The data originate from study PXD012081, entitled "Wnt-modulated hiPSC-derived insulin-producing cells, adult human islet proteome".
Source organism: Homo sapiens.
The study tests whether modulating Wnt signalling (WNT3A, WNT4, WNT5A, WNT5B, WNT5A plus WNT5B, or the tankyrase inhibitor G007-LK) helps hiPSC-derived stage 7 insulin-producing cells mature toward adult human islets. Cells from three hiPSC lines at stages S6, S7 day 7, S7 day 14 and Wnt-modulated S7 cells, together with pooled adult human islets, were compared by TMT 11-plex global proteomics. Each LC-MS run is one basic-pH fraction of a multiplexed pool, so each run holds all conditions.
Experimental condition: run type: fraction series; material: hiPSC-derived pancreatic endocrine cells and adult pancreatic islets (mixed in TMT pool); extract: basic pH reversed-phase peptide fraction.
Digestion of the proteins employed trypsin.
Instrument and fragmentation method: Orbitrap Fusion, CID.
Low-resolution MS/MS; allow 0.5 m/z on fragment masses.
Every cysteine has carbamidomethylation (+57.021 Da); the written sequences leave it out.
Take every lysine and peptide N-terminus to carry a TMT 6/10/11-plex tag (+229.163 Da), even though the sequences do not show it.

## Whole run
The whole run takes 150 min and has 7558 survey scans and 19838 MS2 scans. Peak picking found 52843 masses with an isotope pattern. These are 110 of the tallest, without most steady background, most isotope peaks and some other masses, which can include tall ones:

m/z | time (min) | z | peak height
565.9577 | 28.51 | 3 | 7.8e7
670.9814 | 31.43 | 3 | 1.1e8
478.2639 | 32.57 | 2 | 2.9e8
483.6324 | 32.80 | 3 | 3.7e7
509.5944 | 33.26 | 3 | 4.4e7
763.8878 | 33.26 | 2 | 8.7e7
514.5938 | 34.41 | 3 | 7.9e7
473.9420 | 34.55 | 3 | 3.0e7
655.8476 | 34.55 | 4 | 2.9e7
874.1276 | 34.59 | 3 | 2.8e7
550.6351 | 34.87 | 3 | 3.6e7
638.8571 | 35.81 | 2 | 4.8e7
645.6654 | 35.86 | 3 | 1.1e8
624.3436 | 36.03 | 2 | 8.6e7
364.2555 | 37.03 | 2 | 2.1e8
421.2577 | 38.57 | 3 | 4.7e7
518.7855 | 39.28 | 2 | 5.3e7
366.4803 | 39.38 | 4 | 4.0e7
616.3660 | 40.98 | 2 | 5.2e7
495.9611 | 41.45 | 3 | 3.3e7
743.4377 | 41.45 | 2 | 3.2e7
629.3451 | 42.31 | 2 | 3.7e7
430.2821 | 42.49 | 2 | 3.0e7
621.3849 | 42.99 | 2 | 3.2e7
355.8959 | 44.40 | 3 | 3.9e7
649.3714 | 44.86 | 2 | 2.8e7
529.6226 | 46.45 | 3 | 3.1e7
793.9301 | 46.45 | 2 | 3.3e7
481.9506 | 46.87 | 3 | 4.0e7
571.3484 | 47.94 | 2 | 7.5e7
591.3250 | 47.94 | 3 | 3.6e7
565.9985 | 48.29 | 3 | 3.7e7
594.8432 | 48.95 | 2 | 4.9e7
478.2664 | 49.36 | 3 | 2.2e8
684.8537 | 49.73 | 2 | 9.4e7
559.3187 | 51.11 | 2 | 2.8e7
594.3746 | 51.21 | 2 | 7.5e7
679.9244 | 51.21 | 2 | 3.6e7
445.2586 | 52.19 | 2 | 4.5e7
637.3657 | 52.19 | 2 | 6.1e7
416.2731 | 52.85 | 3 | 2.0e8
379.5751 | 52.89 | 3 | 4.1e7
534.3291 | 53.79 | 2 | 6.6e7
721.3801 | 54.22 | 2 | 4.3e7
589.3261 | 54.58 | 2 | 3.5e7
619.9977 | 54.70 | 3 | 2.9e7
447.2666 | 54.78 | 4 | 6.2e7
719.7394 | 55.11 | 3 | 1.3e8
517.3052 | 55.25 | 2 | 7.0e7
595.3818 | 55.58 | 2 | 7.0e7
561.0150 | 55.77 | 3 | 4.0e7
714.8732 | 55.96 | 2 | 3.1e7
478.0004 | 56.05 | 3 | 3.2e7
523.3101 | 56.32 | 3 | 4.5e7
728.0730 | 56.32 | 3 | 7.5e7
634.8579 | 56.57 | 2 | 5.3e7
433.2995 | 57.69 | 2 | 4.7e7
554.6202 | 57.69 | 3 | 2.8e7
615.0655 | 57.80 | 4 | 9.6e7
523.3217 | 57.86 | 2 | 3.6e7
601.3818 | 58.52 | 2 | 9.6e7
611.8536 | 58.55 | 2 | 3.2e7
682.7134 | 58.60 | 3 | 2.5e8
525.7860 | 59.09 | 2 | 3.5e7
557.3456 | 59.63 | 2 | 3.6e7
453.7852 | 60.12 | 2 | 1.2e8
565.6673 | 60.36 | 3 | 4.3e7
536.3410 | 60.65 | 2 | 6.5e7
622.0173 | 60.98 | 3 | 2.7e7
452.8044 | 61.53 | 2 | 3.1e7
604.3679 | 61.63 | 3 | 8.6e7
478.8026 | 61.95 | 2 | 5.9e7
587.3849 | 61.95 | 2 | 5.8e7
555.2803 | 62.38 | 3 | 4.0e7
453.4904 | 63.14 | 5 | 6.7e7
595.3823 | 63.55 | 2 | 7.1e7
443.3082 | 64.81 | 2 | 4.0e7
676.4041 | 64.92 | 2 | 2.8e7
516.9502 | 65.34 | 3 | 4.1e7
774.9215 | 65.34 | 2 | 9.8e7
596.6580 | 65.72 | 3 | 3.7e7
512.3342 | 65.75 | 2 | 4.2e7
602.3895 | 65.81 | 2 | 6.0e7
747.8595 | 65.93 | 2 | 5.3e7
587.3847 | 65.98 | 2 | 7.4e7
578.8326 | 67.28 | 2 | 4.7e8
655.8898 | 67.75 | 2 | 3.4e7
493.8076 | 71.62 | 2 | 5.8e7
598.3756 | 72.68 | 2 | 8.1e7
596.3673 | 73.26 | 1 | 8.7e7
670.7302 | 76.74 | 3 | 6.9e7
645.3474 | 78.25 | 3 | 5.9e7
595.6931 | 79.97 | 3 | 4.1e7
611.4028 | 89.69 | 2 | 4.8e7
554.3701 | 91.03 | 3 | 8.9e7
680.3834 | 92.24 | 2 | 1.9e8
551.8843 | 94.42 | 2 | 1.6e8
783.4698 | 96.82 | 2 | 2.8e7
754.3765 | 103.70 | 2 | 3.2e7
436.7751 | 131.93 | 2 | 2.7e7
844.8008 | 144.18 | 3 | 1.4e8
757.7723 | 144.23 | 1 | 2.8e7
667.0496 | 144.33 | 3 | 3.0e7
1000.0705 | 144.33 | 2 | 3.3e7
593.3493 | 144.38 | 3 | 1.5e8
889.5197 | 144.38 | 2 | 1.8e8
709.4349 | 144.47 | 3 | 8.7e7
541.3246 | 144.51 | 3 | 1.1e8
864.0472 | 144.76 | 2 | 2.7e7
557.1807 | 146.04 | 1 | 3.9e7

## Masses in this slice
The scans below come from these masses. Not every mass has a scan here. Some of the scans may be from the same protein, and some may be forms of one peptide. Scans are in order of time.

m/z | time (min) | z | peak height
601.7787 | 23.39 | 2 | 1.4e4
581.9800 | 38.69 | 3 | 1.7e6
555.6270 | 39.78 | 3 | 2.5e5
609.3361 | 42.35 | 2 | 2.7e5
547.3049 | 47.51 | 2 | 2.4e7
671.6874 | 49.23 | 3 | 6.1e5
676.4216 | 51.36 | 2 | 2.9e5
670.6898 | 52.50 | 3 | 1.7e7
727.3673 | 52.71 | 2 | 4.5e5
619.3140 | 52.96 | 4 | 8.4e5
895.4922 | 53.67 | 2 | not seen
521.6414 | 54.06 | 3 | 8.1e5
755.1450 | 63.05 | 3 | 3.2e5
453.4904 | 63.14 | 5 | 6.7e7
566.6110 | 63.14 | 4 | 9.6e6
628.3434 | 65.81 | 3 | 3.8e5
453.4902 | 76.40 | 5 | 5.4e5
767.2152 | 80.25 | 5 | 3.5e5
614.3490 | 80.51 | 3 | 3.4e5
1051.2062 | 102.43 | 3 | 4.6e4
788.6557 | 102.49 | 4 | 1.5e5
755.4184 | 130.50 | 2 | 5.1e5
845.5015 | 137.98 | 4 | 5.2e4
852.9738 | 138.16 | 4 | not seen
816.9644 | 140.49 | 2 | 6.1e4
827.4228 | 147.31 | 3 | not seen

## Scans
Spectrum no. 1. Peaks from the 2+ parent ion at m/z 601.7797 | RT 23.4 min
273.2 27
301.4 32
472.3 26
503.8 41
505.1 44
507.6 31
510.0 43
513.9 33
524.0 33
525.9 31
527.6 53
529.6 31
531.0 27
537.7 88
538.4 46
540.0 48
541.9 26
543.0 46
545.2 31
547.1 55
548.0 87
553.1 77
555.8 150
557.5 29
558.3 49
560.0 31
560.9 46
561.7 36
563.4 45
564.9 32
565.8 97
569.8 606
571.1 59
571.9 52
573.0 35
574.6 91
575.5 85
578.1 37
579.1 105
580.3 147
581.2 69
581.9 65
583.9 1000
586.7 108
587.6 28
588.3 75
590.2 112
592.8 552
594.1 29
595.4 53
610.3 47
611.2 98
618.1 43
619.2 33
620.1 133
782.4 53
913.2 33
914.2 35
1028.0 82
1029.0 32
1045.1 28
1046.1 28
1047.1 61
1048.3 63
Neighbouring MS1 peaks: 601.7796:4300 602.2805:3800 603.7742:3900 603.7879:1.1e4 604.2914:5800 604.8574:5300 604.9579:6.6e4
Proposed peptide: AASCYMDR
How sure: 0.90
Other contenders: none found
Fragment matches: y4 at 583.9, p-H2O 2+ at 592.8, b5 at 782.4

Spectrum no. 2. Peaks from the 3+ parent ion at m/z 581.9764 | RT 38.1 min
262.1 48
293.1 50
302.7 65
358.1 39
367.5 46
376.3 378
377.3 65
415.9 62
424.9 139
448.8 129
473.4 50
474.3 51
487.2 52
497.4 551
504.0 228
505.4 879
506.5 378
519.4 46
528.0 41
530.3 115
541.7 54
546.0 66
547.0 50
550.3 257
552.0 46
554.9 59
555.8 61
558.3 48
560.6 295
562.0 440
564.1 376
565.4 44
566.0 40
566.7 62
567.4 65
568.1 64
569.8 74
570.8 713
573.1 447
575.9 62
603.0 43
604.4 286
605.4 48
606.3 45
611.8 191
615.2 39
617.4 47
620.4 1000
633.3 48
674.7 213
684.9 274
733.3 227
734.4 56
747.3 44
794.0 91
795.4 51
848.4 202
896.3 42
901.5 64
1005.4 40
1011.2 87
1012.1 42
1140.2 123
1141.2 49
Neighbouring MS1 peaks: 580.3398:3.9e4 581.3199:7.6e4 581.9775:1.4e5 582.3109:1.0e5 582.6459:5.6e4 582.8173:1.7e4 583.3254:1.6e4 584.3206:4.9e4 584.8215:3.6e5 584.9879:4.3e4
Proposed peptide: TTSNNTYEVEK
How sure: 0.99
Other contenders: none found
Fragment matches: y1 at 376.3, y1 M+1 at 377.3, b6 2+ at 424.9, y5 2+ at 448.8, y2-H2O at 487.2, b7-H2O 2+ at 497.4, y2 at 505.4, b3 at 519.4, b8-H2O 2+ at 562.0, b8 2+ at 570.8, y3 at 604.4, y3 M+1 at 605.4, b9-H2O 2+ or b9-NH3 2+ at 611.8, b4-H2O at 615.2, b9 2+ at 620.4, b4 at 633.3, b10 2+ at 684.9, y4 at 733.3, y4 M+1 at 734.4, b5 at 747.3, b6 at 848.4, y5 at 896.3

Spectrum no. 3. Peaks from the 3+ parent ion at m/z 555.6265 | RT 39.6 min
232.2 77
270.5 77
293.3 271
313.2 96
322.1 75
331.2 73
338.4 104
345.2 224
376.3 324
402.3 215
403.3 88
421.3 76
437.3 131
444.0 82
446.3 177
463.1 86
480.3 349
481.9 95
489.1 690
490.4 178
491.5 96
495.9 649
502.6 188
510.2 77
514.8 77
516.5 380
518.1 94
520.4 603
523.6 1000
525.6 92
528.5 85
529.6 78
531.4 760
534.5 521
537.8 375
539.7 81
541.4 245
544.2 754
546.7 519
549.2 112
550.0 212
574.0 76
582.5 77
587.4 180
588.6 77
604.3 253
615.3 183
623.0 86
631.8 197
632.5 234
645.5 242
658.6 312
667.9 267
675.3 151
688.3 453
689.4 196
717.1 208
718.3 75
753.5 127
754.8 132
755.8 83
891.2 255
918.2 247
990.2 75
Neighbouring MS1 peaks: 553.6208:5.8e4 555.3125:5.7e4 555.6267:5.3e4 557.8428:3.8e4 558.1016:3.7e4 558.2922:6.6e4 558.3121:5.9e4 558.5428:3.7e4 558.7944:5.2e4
Proposed peptide: EQMASDVANNK
How sure: 0.99
Other contenders: none found
Fragment matches: a1 at 331.2, y4 2+ at 338.4, y1 at 376.3, b6-H2O 2+ at 437.3, b6 2+ at 446.3, y7 2+ at 489.1, y2 at 490.4, b7 2+ at 495.9, b8 2+ at 531.4, y3 at 604.3, y4 at 675.3, b6 at 891.2, b7 at 990.2

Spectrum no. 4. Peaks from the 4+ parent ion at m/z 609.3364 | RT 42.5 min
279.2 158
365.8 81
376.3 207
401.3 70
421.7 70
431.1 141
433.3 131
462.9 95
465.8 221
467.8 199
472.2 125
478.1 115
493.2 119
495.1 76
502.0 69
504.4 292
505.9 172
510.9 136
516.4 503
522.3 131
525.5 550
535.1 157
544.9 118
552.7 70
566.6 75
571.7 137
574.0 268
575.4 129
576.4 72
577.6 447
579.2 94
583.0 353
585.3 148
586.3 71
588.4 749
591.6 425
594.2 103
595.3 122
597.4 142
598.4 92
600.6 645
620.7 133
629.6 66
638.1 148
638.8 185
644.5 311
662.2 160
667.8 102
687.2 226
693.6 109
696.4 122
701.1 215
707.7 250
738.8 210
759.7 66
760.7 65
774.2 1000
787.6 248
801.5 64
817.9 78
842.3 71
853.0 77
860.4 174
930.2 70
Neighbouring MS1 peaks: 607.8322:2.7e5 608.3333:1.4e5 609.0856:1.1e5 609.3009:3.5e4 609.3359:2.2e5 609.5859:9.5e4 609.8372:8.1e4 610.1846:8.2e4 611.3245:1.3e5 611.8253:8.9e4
Proposed peptide: AHYEAEIKN(deam)SQEAQK
How sure: 0.60
Other contenders: AHYEAEIKNSQ(deam)EAQK (0.30)
Fragment matches for the first candidate: b4 2+ at 365.8, y1 at 376.3, b5 2+ at 401.3, b6 2+ at 465.8, y2 at 504.4, b7 2+ at 522.3, y3 at 575.4, b11 3+ at 577.6, b13 3+ at 644.5, y8 2+ at 696.4, b8 2+ at 701.1, b5 at 801.5, y11 2+ at 853.0

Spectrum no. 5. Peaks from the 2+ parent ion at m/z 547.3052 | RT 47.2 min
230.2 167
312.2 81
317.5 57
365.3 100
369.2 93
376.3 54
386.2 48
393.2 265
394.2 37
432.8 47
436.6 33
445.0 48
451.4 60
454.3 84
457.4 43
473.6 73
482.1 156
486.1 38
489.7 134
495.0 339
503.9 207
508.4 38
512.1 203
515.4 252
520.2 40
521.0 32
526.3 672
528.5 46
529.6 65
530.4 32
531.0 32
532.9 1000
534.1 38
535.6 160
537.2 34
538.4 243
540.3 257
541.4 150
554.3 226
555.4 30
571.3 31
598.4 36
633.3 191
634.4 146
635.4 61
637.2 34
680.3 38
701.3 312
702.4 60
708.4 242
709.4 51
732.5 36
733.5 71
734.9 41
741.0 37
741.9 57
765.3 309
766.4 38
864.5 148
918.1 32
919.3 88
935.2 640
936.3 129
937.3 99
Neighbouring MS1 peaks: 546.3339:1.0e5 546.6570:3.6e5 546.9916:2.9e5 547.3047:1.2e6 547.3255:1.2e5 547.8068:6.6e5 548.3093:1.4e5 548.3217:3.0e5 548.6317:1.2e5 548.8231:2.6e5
Proposed peptide: YFPAGPGR
How sure: 0.99
Other contenders: none found
Fragment matches: y3-NH3 at 312.2, a1 at 365.3, y4-NH3 at 369.2, y4 at 386.2, b1 at 393.2, b1 M+1 at 394.2, y6-NH3 at 537.2, p-H2O 2+ at 538.4, b2 at 540.3, y6 at 554.3, y6 M+1 at 555.4, y7 at 701.3, y7 M+1 at 702.4, b4 at 708.4, b4 M+1 at 709.4, b5 at 765.3, b5 M+1 at 766.4

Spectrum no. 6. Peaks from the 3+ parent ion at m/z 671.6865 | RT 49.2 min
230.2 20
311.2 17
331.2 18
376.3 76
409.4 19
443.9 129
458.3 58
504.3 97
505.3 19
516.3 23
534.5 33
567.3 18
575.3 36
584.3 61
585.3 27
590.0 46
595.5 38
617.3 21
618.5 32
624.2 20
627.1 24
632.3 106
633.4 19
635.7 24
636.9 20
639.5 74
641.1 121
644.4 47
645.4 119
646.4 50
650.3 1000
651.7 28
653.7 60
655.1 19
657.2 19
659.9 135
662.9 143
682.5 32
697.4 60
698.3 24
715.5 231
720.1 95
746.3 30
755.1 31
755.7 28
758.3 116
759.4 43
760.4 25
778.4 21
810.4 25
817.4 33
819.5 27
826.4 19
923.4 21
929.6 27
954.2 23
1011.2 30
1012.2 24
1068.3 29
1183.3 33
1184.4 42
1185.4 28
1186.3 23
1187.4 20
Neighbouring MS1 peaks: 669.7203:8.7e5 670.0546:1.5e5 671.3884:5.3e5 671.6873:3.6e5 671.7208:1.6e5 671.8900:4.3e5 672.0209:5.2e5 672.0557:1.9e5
Proposed peptide: EVPCPPGTEGQGAQK
How sure: 0.99
Other contenders: none found
Fragment matches: y1 at 376.3, b2 at 458.3, y2 at 504.3, y2 M+1 at 505.3, b8 2+ at 534.5, y3 at 575.3, y4 at 632.3, y4 M+1 at 633.4, y11-H2O 2+ at 641.1, y11 2+ at 650.3, b4-H2O at 697.4, b4-H2O M+1 at 698.3, b4 at 715.5, b12 2+ at 720.1, y13 2+ at 778.4, b14-H2O 2+ at 810.4

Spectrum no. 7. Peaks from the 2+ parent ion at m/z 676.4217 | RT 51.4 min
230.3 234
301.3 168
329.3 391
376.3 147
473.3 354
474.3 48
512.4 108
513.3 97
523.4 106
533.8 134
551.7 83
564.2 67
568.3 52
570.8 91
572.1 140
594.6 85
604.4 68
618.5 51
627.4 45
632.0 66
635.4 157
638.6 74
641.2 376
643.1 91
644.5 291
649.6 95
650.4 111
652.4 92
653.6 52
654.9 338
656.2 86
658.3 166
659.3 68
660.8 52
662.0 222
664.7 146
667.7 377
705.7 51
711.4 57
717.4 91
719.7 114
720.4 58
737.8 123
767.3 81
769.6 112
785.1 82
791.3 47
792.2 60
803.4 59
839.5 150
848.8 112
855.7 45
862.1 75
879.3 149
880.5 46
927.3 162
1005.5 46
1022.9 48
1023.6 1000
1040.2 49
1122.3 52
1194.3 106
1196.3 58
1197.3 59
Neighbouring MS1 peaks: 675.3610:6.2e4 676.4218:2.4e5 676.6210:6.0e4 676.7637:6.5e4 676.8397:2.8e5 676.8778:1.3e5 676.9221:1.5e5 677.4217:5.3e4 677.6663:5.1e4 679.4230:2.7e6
Proposed peptide: VPSPTPAPK
How sure: 0.98
Other contenders: none found
Fragment matches: a1 at 301.3, b1 at 329.3, y1 at 376.3, y2 at 473.3, y2 M+1 at 474.3, y8 2+ at 512.4, b3 at 513.3, p-H2O 2+ at 667.7, b5 at 711.4, y6 at 839.5, y8 at 1023.6

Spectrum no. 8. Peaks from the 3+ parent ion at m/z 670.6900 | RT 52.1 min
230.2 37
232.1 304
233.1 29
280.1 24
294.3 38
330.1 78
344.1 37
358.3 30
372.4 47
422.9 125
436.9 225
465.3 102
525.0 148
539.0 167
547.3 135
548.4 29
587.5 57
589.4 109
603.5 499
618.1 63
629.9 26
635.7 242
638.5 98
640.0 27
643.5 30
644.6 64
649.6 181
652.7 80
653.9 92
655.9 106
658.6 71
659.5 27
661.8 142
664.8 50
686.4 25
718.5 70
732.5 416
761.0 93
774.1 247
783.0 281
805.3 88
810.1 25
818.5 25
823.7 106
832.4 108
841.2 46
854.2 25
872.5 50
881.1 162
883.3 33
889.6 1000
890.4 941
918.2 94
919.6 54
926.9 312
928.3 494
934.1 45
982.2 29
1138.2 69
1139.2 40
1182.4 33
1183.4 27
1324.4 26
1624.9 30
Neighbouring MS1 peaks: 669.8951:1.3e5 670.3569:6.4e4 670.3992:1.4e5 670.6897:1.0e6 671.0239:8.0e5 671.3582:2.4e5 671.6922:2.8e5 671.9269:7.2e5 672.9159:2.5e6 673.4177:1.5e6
Proposed peptide: KVGEGFEEETVDGR
How sure: 0.99
Other contenders: none found
Fragment matches: y2 at 232.1, b1 2+ at 294.3, b3 2+ at 372.4, b4 2+ at 436.9, b5 2+ at 465.3, b6 2+ at 539.0, y5 at 547.3, y5 M+1 at 548.4, b1 at 587.5, b7 2+ at 603.5, y12-H2O 2+ at 653.9, a2 at 658.6, p-H2O 3+ at 664.8, b2 at 686.4, b9 2+ at 732.5, b10-H2O 2+ at 774.1, b10 2+ at 783.0, y7 at 805.3, b11-H2O 2+ at 823.7, b11 2+ at 832.4, b4 at 872.5, b12-H2O 2+ at 881.1, b12 2+ at 889.6, b13 2+ at 918.2, y12 at 1324.4

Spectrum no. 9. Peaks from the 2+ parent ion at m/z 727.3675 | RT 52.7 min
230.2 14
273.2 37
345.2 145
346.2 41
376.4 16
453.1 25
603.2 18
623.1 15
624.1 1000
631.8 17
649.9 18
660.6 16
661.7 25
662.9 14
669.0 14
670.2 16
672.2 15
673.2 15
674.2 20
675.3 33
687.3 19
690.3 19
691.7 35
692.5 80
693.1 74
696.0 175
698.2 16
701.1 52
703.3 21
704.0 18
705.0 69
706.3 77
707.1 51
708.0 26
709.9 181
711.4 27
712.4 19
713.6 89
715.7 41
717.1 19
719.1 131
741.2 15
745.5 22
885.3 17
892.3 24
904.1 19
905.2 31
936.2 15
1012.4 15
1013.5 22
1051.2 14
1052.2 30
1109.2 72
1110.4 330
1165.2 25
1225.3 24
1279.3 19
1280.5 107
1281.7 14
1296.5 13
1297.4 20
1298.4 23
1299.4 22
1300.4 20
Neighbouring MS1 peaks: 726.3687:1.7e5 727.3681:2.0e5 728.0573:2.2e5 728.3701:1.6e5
Proposed peptide: DPQGNYFIDR
How sure: 0.90
Other contenders: none found
Fragment matches: y2-NH3 at 273.2, b1 at 345.2, y5 at 713.6

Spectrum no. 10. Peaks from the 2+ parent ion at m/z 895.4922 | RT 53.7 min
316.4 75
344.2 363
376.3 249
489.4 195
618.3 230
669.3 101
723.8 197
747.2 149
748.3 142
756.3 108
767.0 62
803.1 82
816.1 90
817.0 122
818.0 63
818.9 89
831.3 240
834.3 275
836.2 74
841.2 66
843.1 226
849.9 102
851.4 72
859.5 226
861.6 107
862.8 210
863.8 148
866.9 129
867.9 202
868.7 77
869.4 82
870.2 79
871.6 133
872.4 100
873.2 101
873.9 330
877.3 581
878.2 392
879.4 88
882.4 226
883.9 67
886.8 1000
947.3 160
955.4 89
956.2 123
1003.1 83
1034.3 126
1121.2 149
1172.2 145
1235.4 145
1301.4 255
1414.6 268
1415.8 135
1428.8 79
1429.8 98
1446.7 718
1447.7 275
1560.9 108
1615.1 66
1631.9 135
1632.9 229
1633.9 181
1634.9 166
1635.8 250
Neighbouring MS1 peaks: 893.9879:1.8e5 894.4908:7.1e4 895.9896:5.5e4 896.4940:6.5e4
Proposed peptide: NPNNSSLSEEIK
How sure: 0.99
Other contenders: none found
Fragment matches: b1 at 344.2, y1 at 376.3, y2 at 489.4, y3 at 618.3, b4 at 669.3, y11 2+ at 723.8, y4 at 747.2, b5 at 756.3, y5 at 834.3, p-H2O 2+ at 886.8, y6 at 947.3, y9 at 1235.4, b10 at 1301.4, b11 at 1414.6, y11-H2O at 1428.8, y11-NH3 at 1429.8, y11 at 1446.7, y11 M+1 at 1447.7

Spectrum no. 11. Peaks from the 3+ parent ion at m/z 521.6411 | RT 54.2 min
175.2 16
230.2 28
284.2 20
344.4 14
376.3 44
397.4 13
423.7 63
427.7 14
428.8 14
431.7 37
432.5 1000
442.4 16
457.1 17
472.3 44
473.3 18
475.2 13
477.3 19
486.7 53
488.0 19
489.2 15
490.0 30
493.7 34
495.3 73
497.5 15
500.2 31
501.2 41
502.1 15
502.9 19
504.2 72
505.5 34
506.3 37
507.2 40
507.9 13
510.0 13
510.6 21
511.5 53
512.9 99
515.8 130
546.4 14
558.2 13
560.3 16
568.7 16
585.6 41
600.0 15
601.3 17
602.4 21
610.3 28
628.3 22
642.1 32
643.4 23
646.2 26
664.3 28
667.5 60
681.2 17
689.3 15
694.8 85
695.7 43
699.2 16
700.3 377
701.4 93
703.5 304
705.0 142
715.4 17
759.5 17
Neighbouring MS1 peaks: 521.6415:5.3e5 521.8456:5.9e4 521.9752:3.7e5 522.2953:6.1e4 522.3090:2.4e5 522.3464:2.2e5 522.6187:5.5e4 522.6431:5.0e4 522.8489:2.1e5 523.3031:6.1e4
Proposed peptide: NQIDMSLKR
How sure: 0.75
Other contenders: NQEVKIAM(ox)R (0.20)
Fragment matches for the first candidate: y5 2+ at 432.5, b2 at 472.3, b2 M+1 at 473.3, y6 2+ at 490.0, p-H2O 3+ at 515.8, b8 2+ at 694.8, b4 at 700.3, b4 M+1 at 701.4

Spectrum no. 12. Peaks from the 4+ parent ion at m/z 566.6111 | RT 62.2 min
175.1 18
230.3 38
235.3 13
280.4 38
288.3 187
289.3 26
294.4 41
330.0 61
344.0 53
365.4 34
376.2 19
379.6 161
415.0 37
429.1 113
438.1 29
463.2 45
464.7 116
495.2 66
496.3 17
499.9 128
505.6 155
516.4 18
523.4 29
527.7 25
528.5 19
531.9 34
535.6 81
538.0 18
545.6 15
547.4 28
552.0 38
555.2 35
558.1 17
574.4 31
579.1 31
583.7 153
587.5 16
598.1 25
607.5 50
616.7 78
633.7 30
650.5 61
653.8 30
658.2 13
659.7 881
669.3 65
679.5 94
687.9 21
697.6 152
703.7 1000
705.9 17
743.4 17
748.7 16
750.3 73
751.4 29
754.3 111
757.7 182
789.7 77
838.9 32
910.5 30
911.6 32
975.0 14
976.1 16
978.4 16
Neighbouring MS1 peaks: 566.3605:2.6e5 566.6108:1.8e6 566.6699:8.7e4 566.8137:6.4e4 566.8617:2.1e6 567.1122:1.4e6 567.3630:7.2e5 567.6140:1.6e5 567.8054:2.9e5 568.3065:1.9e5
Proposed peptide: KVAVAAASKPHVEIR
How sure: 0.99
Other contenders: none found
Fragment matches: y2 at 288.3, b1 2+ at 294.4, b2 2+ at 344.0, b3 2+ at 379.6, b4 2+ at 429.1, b5 2+ at 464.7, b6 2+ at 499.9, b9 3+ at 505.6, b7 2+ at 535.6, b8 2+ at 579.1, b11 3+ at 583.7, y8 2+ at 598.1, y9 2+ at 633.7, b13 3+ at 659.7, y10 2+ at 669.3, y12 2+ at 754.3, b9 2+ or b3 at 757.7, y13 2+ at 789.7

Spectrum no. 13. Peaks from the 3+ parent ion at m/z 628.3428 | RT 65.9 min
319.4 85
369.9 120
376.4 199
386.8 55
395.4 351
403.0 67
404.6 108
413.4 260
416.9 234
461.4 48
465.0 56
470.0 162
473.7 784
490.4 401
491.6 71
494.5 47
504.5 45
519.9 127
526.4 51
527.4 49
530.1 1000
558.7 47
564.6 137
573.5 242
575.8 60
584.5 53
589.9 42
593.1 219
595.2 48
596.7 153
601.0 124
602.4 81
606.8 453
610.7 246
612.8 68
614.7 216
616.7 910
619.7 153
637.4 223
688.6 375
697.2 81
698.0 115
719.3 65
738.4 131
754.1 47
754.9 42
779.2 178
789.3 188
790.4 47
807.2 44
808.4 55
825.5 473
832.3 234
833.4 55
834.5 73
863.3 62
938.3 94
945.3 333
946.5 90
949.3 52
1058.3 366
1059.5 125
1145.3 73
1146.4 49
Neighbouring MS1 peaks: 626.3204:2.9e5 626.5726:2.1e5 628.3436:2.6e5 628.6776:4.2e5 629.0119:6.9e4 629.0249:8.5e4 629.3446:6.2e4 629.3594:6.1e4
Proposed peptide: QSCNILISTM(ox)NK
How sure: 0.99
Other contenders: none found
Fragment matches: y3 2+ at 319.4, y4 2+ at 369.9, y1 at 376.4, y5 2+ at 413.4, b5 2+ at 416.9, y6 2+ at 470.0, b6 2+ at 473.7, y2 at 490.4, y2 M+1 at 491.6, y7 2+ at 526.4, b7 2+ at 530.1, b8-H2O 2+ at 564.6, b8 2+ at 573.5, y3 at 637.4, b10-H2O 2+ at 688.6, b10 2+ at 697.2, b4 at 719.3, y4 at 738.4, y5-NH3 at 808.4, y5 at 825.5, b5 at 832.3, b5 M+1 at 833.4, b6 at 945.3

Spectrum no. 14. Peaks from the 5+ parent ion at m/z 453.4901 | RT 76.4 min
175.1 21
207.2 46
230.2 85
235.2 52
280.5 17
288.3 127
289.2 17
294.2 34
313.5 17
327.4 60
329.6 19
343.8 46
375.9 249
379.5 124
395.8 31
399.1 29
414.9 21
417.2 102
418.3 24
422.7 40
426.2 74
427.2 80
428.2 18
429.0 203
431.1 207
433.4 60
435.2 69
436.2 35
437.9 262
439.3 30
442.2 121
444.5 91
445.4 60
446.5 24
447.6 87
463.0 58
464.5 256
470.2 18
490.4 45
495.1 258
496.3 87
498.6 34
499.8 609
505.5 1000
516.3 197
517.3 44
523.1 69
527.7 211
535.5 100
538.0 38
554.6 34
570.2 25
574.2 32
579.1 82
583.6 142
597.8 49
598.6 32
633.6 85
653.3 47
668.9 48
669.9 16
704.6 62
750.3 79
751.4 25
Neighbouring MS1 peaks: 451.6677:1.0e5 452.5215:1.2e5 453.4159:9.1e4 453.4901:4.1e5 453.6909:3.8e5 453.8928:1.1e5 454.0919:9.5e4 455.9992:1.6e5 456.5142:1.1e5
Same neutral mass as scan 12, in a different charge state, but 14 min later. Recurring here: scan 12's b7 2+, b8 2+, b9 3+, b11 3+, y2, y8 2+, y9 2+ and y10 2+.
Proposed peptide: KVAVAAASKPHVEIR
How sure: 0.99
Other contenders: none found
Fragment matches: y1 at 175.1, y2 at 288.3, y6 2+ at 375.9, b3 2+ at 379.5, y3 at 417.2, y3 M+1 at 418.3, b4 2+ at 429.0, b5 2+ at 464.5, b6 2+ at 499.8, b9 3+ at 505.5, y4 at 516.3, y4 M+1 at 517.3, b7 2+ at 535.5, y7 2+ at 554.6, b8 2+ at 579.1, b11 3+ at 583.6, y8 2+ at 597.8, y9 2+ at 633.6, y5 at 653.3, y10 2+ at 668.9, y11 2+ at 704.6, y6 at 750.3, y6 M+1 at 751.4

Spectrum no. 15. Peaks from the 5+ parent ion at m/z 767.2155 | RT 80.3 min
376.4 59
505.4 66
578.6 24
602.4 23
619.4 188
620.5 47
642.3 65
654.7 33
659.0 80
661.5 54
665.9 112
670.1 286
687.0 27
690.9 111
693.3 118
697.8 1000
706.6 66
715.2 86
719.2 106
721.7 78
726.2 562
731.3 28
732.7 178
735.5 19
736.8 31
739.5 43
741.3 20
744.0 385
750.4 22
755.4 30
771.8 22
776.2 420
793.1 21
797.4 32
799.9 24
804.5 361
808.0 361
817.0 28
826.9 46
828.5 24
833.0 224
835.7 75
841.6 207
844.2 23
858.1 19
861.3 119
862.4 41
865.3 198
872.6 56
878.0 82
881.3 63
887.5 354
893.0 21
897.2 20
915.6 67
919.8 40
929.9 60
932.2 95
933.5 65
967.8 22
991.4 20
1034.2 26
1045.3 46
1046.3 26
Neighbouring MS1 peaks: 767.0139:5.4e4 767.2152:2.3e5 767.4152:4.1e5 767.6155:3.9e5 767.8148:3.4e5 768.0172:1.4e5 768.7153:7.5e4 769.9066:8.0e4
Proposed peptide: DVNPGGKEETPGQRPAVTETHQLAELNEK
How sure: 0.99
Other contenders: none found
Fragment matches: y2 at 505.4, y3 at 619.4, y3 M+1 at 620.5, b9 2+ at 693.3, y4-NH3 at 715.2, b19 3+ at 808.0, b20 3+ at 841.6, y5 at 861.3, y5 M+1 at 862.4, b21 3+ at 887.5

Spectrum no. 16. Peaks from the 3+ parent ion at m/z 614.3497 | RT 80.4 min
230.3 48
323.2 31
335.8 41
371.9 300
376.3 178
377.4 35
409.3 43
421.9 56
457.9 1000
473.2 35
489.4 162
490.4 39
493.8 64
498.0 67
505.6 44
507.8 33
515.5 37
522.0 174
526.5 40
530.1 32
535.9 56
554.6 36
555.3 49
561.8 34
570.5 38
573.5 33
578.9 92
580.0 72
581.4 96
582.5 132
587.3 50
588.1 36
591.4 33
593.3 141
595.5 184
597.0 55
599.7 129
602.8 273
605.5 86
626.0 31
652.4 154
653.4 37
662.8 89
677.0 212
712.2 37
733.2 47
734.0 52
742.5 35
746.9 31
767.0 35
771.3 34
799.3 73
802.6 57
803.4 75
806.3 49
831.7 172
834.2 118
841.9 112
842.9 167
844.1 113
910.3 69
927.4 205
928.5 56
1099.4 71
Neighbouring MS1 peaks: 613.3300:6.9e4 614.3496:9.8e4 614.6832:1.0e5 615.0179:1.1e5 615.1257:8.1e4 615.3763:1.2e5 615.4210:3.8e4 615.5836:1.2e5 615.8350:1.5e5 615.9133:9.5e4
Proposed peptide: IRQDGDQFYIK
How sure: 0.99
Other contenders: none found
Fragment matches: b4 2+ at 371.9, y1 at 376.3, y1 M+1 at 377.4, b6 2+ at 457.9, y2 at 489.4, y2 M+1 at 490.4, y6 2+ or b7 2+ at 522.0, b8 2+ at 595.5, y3 at 652.4, y3 M+1 at 653.4, y9-H2O 2+ at 662.8, b9 2+ at 677.0, b4 at 742.5, y5 at 927.4, y5 M+1 at 928.5

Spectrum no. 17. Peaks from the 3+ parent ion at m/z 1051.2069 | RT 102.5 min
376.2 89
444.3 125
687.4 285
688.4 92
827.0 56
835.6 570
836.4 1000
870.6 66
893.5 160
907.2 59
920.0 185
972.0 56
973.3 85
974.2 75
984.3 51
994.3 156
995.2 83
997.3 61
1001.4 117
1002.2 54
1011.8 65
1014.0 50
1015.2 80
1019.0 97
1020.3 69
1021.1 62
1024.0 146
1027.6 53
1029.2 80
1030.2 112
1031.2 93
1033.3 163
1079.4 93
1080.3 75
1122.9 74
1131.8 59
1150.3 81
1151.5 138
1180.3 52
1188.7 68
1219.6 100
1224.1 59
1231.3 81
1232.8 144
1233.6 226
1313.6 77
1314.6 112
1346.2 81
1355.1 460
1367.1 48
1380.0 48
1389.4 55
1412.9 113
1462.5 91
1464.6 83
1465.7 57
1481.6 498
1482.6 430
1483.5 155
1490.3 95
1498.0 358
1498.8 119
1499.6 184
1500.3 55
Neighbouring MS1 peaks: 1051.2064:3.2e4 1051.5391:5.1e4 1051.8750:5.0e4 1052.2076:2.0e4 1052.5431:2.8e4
Proposed peptide: VDCTANTNTCN(deam)KYGVSGYPTLK
How sure: 0.95
Other contenders: none found
Fragment matches: y1 at 376.2, b2 at 444.3, y4 at 687.4, y4 M+1 at 688.4, y11-H2O 2+ at 827.0, y11 2+ at 836.4, y12 2+ at 893.5, b12 2+ at 920.0, y13 2+ or b7-H2O at 973.3, b13 2+ at 1001.4, y14-H2O 2+ at 1015.2, y14 2+ at 1024.0, b14 2+ at 1030.2, b15 2+ at 1079.4, y16 2+ at 1131.8, b17 2+ at 1151.5, y10 at 1313.6, y20 2+ at 1355.1, b11 at 1481.6, b11 M+1 at 1482.6

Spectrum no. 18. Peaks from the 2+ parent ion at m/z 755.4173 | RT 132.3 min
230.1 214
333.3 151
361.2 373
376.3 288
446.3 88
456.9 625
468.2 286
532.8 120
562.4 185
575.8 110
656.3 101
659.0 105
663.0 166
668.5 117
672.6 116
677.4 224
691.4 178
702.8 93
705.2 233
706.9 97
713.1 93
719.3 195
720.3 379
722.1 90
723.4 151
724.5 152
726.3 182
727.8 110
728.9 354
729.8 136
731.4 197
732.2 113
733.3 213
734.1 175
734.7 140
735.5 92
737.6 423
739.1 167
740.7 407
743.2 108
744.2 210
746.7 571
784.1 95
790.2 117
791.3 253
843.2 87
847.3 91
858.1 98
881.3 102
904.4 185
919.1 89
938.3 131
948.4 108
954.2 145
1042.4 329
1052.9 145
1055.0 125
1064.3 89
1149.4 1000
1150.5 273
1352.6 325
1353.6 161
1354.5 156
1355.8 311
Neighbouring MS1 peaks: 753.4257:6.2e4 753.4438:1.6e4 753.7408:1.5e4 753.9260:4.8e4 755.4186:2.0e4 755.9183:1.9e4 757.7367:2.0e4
Proposed peptide: MPNFAGTWK
How sure: 0.99
Other contenders: none found
Fragment matches: a1 at 333.3, b1 at 361.2, y1 at 376.3, y2 at 562.4, b4 at 719.3, y4 at 720.3, p-H2O 2+ at 746.7, b5 at 790.2, y5 at 791.3, b6 at 847.3, y6 at 938.3, b7 at 948.4, y8 at 1149.4, y8 M+1 at 1150.5

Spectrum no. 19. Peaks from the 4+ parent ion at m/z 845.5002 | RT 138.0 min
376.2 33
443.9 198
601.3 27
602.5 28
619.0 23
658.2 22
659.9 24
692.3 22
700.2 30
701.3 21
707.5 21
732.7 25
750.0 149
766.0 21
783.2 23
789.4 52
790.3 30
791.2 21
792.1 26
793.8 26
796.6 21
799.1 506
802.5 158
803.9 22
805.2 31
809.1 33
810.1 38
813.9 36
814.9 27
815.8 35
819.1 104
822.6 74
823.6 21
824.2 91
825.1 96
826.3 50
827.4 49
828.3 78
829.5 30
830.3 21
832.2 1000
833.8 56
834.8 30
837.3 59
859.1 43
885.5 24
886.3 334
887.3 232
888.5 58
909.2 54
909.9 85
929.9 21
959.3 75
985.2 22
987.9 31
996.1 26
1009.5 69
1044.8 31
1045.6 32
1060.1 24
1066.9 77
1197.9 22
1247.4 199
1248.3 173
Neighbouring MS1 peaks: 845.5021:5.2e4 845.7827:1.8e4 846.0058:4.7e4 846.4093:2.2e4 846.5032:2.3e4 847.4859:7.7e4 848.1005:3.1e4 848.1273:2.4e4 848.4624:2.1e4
Proposed peptide: KPRPVSQLVAQQVTQQFVPPTQSK
How sure: 0.90
Other contenders: none found
Fragment matches: y1 at 376.2, y6 2+ at 443.9, y4 at 692.3, b16 3+ at 750.0, y5 at 789.4, y5 M+1 at 790.3, b17 3+ at 799.1, b3-H2O at 822.6, b11 2+ or b18 3+ at 832.2, y13 2+ at 859.1, y6 at 886.3, y6 M+1 at 887.3, b15 2+ at 1060.1, b18 2+ at 1247.4

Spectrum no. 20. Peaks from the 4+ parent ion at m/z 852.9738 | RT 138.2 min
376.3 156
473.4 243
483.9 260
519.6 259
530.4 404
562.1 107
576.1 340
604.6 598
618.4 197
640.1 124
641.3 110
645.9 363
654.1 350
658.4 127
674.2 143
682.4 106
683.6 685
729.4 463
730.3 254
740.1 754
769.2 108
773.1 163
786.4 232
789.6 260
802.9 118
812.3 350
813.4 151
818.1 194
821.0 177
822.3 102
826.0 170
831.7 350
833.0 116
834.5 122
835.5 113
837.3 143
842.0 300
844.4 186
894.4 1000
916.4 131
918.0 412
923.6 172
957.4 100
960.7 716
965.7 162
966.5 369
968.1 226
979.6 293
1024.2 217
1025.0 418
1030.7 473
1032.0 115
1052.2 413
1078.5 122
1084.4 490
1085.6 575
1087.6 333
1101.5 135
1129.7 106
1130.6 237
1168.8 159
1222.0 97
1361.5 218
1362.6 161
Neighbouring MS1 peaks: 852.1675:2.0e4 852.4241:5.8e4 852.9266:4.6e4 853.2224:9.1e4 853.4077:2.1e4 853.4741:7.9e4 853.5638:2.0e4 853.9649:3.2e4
Proposed peptide: YKSEALGVGDVKLPCEMDAQGPK
How sure: 0.99
Other contenders: none found
Fragment matches: y1 at 376.3, y2 at 473.4, b4 2+ at 483.9, b5 2+ at 519.6, y3 at 530.4, b6 2+ at 576.1, b7 2+ at 604.6, b12 3+ at 645.9, b8 2+ at 654.1, y4 at 658.4, b9 2+ at 682.4, b13 3+ at 683.6, y5 at 729.4, y5 M+1 at 730.3, b10 2+ at 740.1, b15 3+ at 769.2, b11 2+ at 789.6, b16 3+ at 812.3, y6 at 844.4, b18 3+ at 894.4, y12 2+ at 916.4, b19 3+ at 918.0, b20 3+ at 960.7, b4 or y13 2+ at 966.5, b12 2+ at 968.1, b21 3+ at 979.6, b13 2+ at 1025.0, y15 2+ at 1052.2, y16 2+ at 1101.5, y17 2+ at 1130.6, y19 2+ at 1222.0, y10 at 1361.5, y10 M+1 at 1362.6

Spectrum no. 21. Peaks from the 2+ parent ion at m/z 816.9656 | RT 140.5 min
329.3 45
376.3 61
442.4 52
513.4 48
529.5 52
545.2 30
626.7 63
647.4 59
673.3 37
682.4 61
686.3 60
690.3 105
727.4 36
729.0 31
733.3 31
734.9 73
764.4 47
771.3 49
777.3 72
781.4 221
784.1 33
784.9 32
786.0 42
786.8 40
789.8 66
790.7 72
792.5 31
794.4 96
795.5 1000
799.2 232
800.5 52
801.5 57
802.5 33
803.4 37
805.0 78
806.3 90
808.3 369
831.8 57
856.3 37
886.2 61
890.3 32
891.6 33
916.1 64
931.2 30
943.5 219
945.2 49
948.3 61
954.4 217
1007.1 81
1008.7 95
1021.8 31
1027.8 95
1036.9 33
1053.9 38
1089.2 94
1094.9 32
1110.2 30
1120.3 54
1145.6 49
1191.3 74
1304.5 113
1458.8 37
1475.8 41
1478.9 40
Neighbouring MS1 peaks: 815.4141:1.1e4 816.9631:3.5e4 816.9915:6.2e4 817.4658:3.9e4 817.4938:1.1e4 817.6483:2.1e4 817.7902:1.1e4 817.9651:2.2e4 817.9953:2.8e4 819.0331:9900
Proposed peptide: VLALTETCLVER
How sure: 0.99
Other contenders: none found
Fragment matches: b1 at 329.3, b2 at 442.4, b3 at 513.4, b5 at 727.4, y6 at 777.3, b6 at 856.3, y8 at 1007.1, y9 at 1120.3, y11 at 1304.5, b11 at 1458.8

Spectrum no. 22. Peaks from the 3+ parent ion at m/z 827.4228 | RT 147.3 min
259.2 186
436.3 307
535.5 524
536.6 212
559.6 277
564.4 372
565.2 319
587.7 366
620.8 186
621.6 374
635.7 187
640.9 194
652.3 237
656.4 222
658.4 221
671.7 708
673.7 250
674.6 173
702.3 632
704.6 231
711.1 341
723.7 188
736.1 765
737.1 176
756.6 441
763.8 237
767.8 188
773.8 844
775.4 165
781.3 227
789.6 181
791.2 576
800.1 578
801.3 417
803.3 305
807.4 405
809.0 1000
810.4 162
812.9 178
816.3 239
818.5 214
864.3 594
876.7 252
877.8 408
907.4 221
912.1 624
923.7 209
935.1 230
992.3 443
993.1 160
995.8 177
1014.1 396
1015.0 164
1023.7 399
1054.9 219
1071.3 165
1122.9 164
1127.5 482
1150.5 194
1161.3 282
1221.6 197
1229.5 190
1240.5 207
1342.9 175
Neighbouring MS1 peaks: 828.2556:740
Proposed peptide: ELANDELILTFGADDVVCTR
How sure: 0.90
Other contenders: none found
Fragment matches: y3 at 436.3, y11 2+ at 620.8, b10 2+ at 671.7, b12 2+ at 773.8, b13 2+ at 809.0, y7 at 864.3, b15 2+ at 923.7, y9 at 992.3, y9 M+1 at 993.1, b17-H2O 2+ at 1014.1, b8 at 1127.5, b9 or y11 at 1240.5

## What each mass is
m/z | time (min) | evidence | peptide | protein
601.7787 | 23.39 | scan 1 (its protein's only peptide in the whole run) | AASCYMDR | AASDH (rests on one peptide)
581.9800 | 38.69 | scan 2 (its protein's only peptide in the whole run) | TTSNNTYEVEK | POLR3A (rests on one peptide)
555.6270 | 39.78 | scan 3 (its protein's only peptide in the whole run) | EQMASDVANNK | DNMT3B (rests on one peptide)
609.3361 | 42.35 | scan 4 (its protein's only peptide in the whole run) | AHYEAEIKN(deam)SQEAQK (site uncertain) | GLMN (rests on one peptide)
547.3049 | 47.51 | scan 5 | YFPAGPGR | PDIA2
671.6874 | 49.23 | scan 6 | EVPCPPGTEGQGAQK | RAD54L2
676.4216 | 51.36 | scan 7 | VPSPTPAPK | SRRM2
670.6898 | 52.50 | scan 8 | KVGEGFEEETVDGR | CRABP1
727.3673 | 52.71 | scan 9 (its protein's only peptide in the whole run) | DPQGNYFIDR | KCTD6 (rests on one peptide)
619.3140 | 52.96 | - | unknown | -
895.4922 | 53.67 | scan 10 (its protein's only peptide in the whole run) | NPNNSSLSEEIK | FERRY3 (rests on one peptide)
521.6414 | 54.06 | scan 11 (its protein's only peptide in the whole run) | NQIDMSLKR (uncertain) | GLMN, if the peptide is right (rests on one peptide)
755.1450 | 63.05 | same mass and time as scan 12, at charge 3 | KVAVAAASKPHVEIR | CRABP1
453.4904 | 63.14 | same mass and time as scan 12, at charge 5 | KVAVAAASKPHVEIR | CRABP1
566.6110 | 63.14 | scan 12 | KVAVAAASKPHVEIR | CRABP1
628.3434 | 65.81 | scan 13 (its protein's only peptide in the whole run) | QSCNILISTM(ox)NK | DCTN1 (rests on one peptide)
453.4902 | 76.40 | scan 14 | KVAVAAASKPHVEIR | CRABP1
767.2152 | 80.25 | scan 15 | DVNPGGKEETPGQRPAVTETHQLAELNEK | SRRM2
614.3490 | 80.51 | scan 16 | IRQDGDQFYIK | CRABP1
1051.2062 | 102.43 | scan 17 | VDCTANTNTCN(deam)KYGVSGYPTLK | PDIA3
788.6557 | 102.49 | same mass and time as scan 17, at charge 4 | VDCTANTNTCN(deam)KYGVSGYPTLK | PDIA3
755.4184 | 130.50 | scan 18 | MPNFAGTWK | CRABP1
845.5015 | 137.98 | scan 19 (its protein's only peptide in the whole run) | KPRPVSQLVAQQVTQQFVPPTQSK | YAF2 (rests on one peptide)
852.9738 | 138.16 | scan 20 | YKSEALGVGDVKLPCEMDAQGPK | TES
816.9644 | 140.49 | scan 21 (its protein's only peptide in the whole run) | VLALTETCLVER | DNAJC13 (rests on one peptide)
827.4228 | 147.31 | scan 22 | ELANDELILTFGADDVVCTR | CRABP1

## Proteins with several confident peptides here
- Scans 7 and 15: 2 peptides of Serine/arginine repetitive matrix protein 2 (SRRM2, Q9UQ35). These scans cover residues 102-130 and 2579-2587 of its 2752 residues.
- Scans 8, 12, 14, 16, 18 and 22: 5 peptides of Cellular retinoic acid-binding protein 1 (CRABP1, P29762). These scans cover residues 1-9, 31-54, 67-80 and 113-132 of its 137 residues.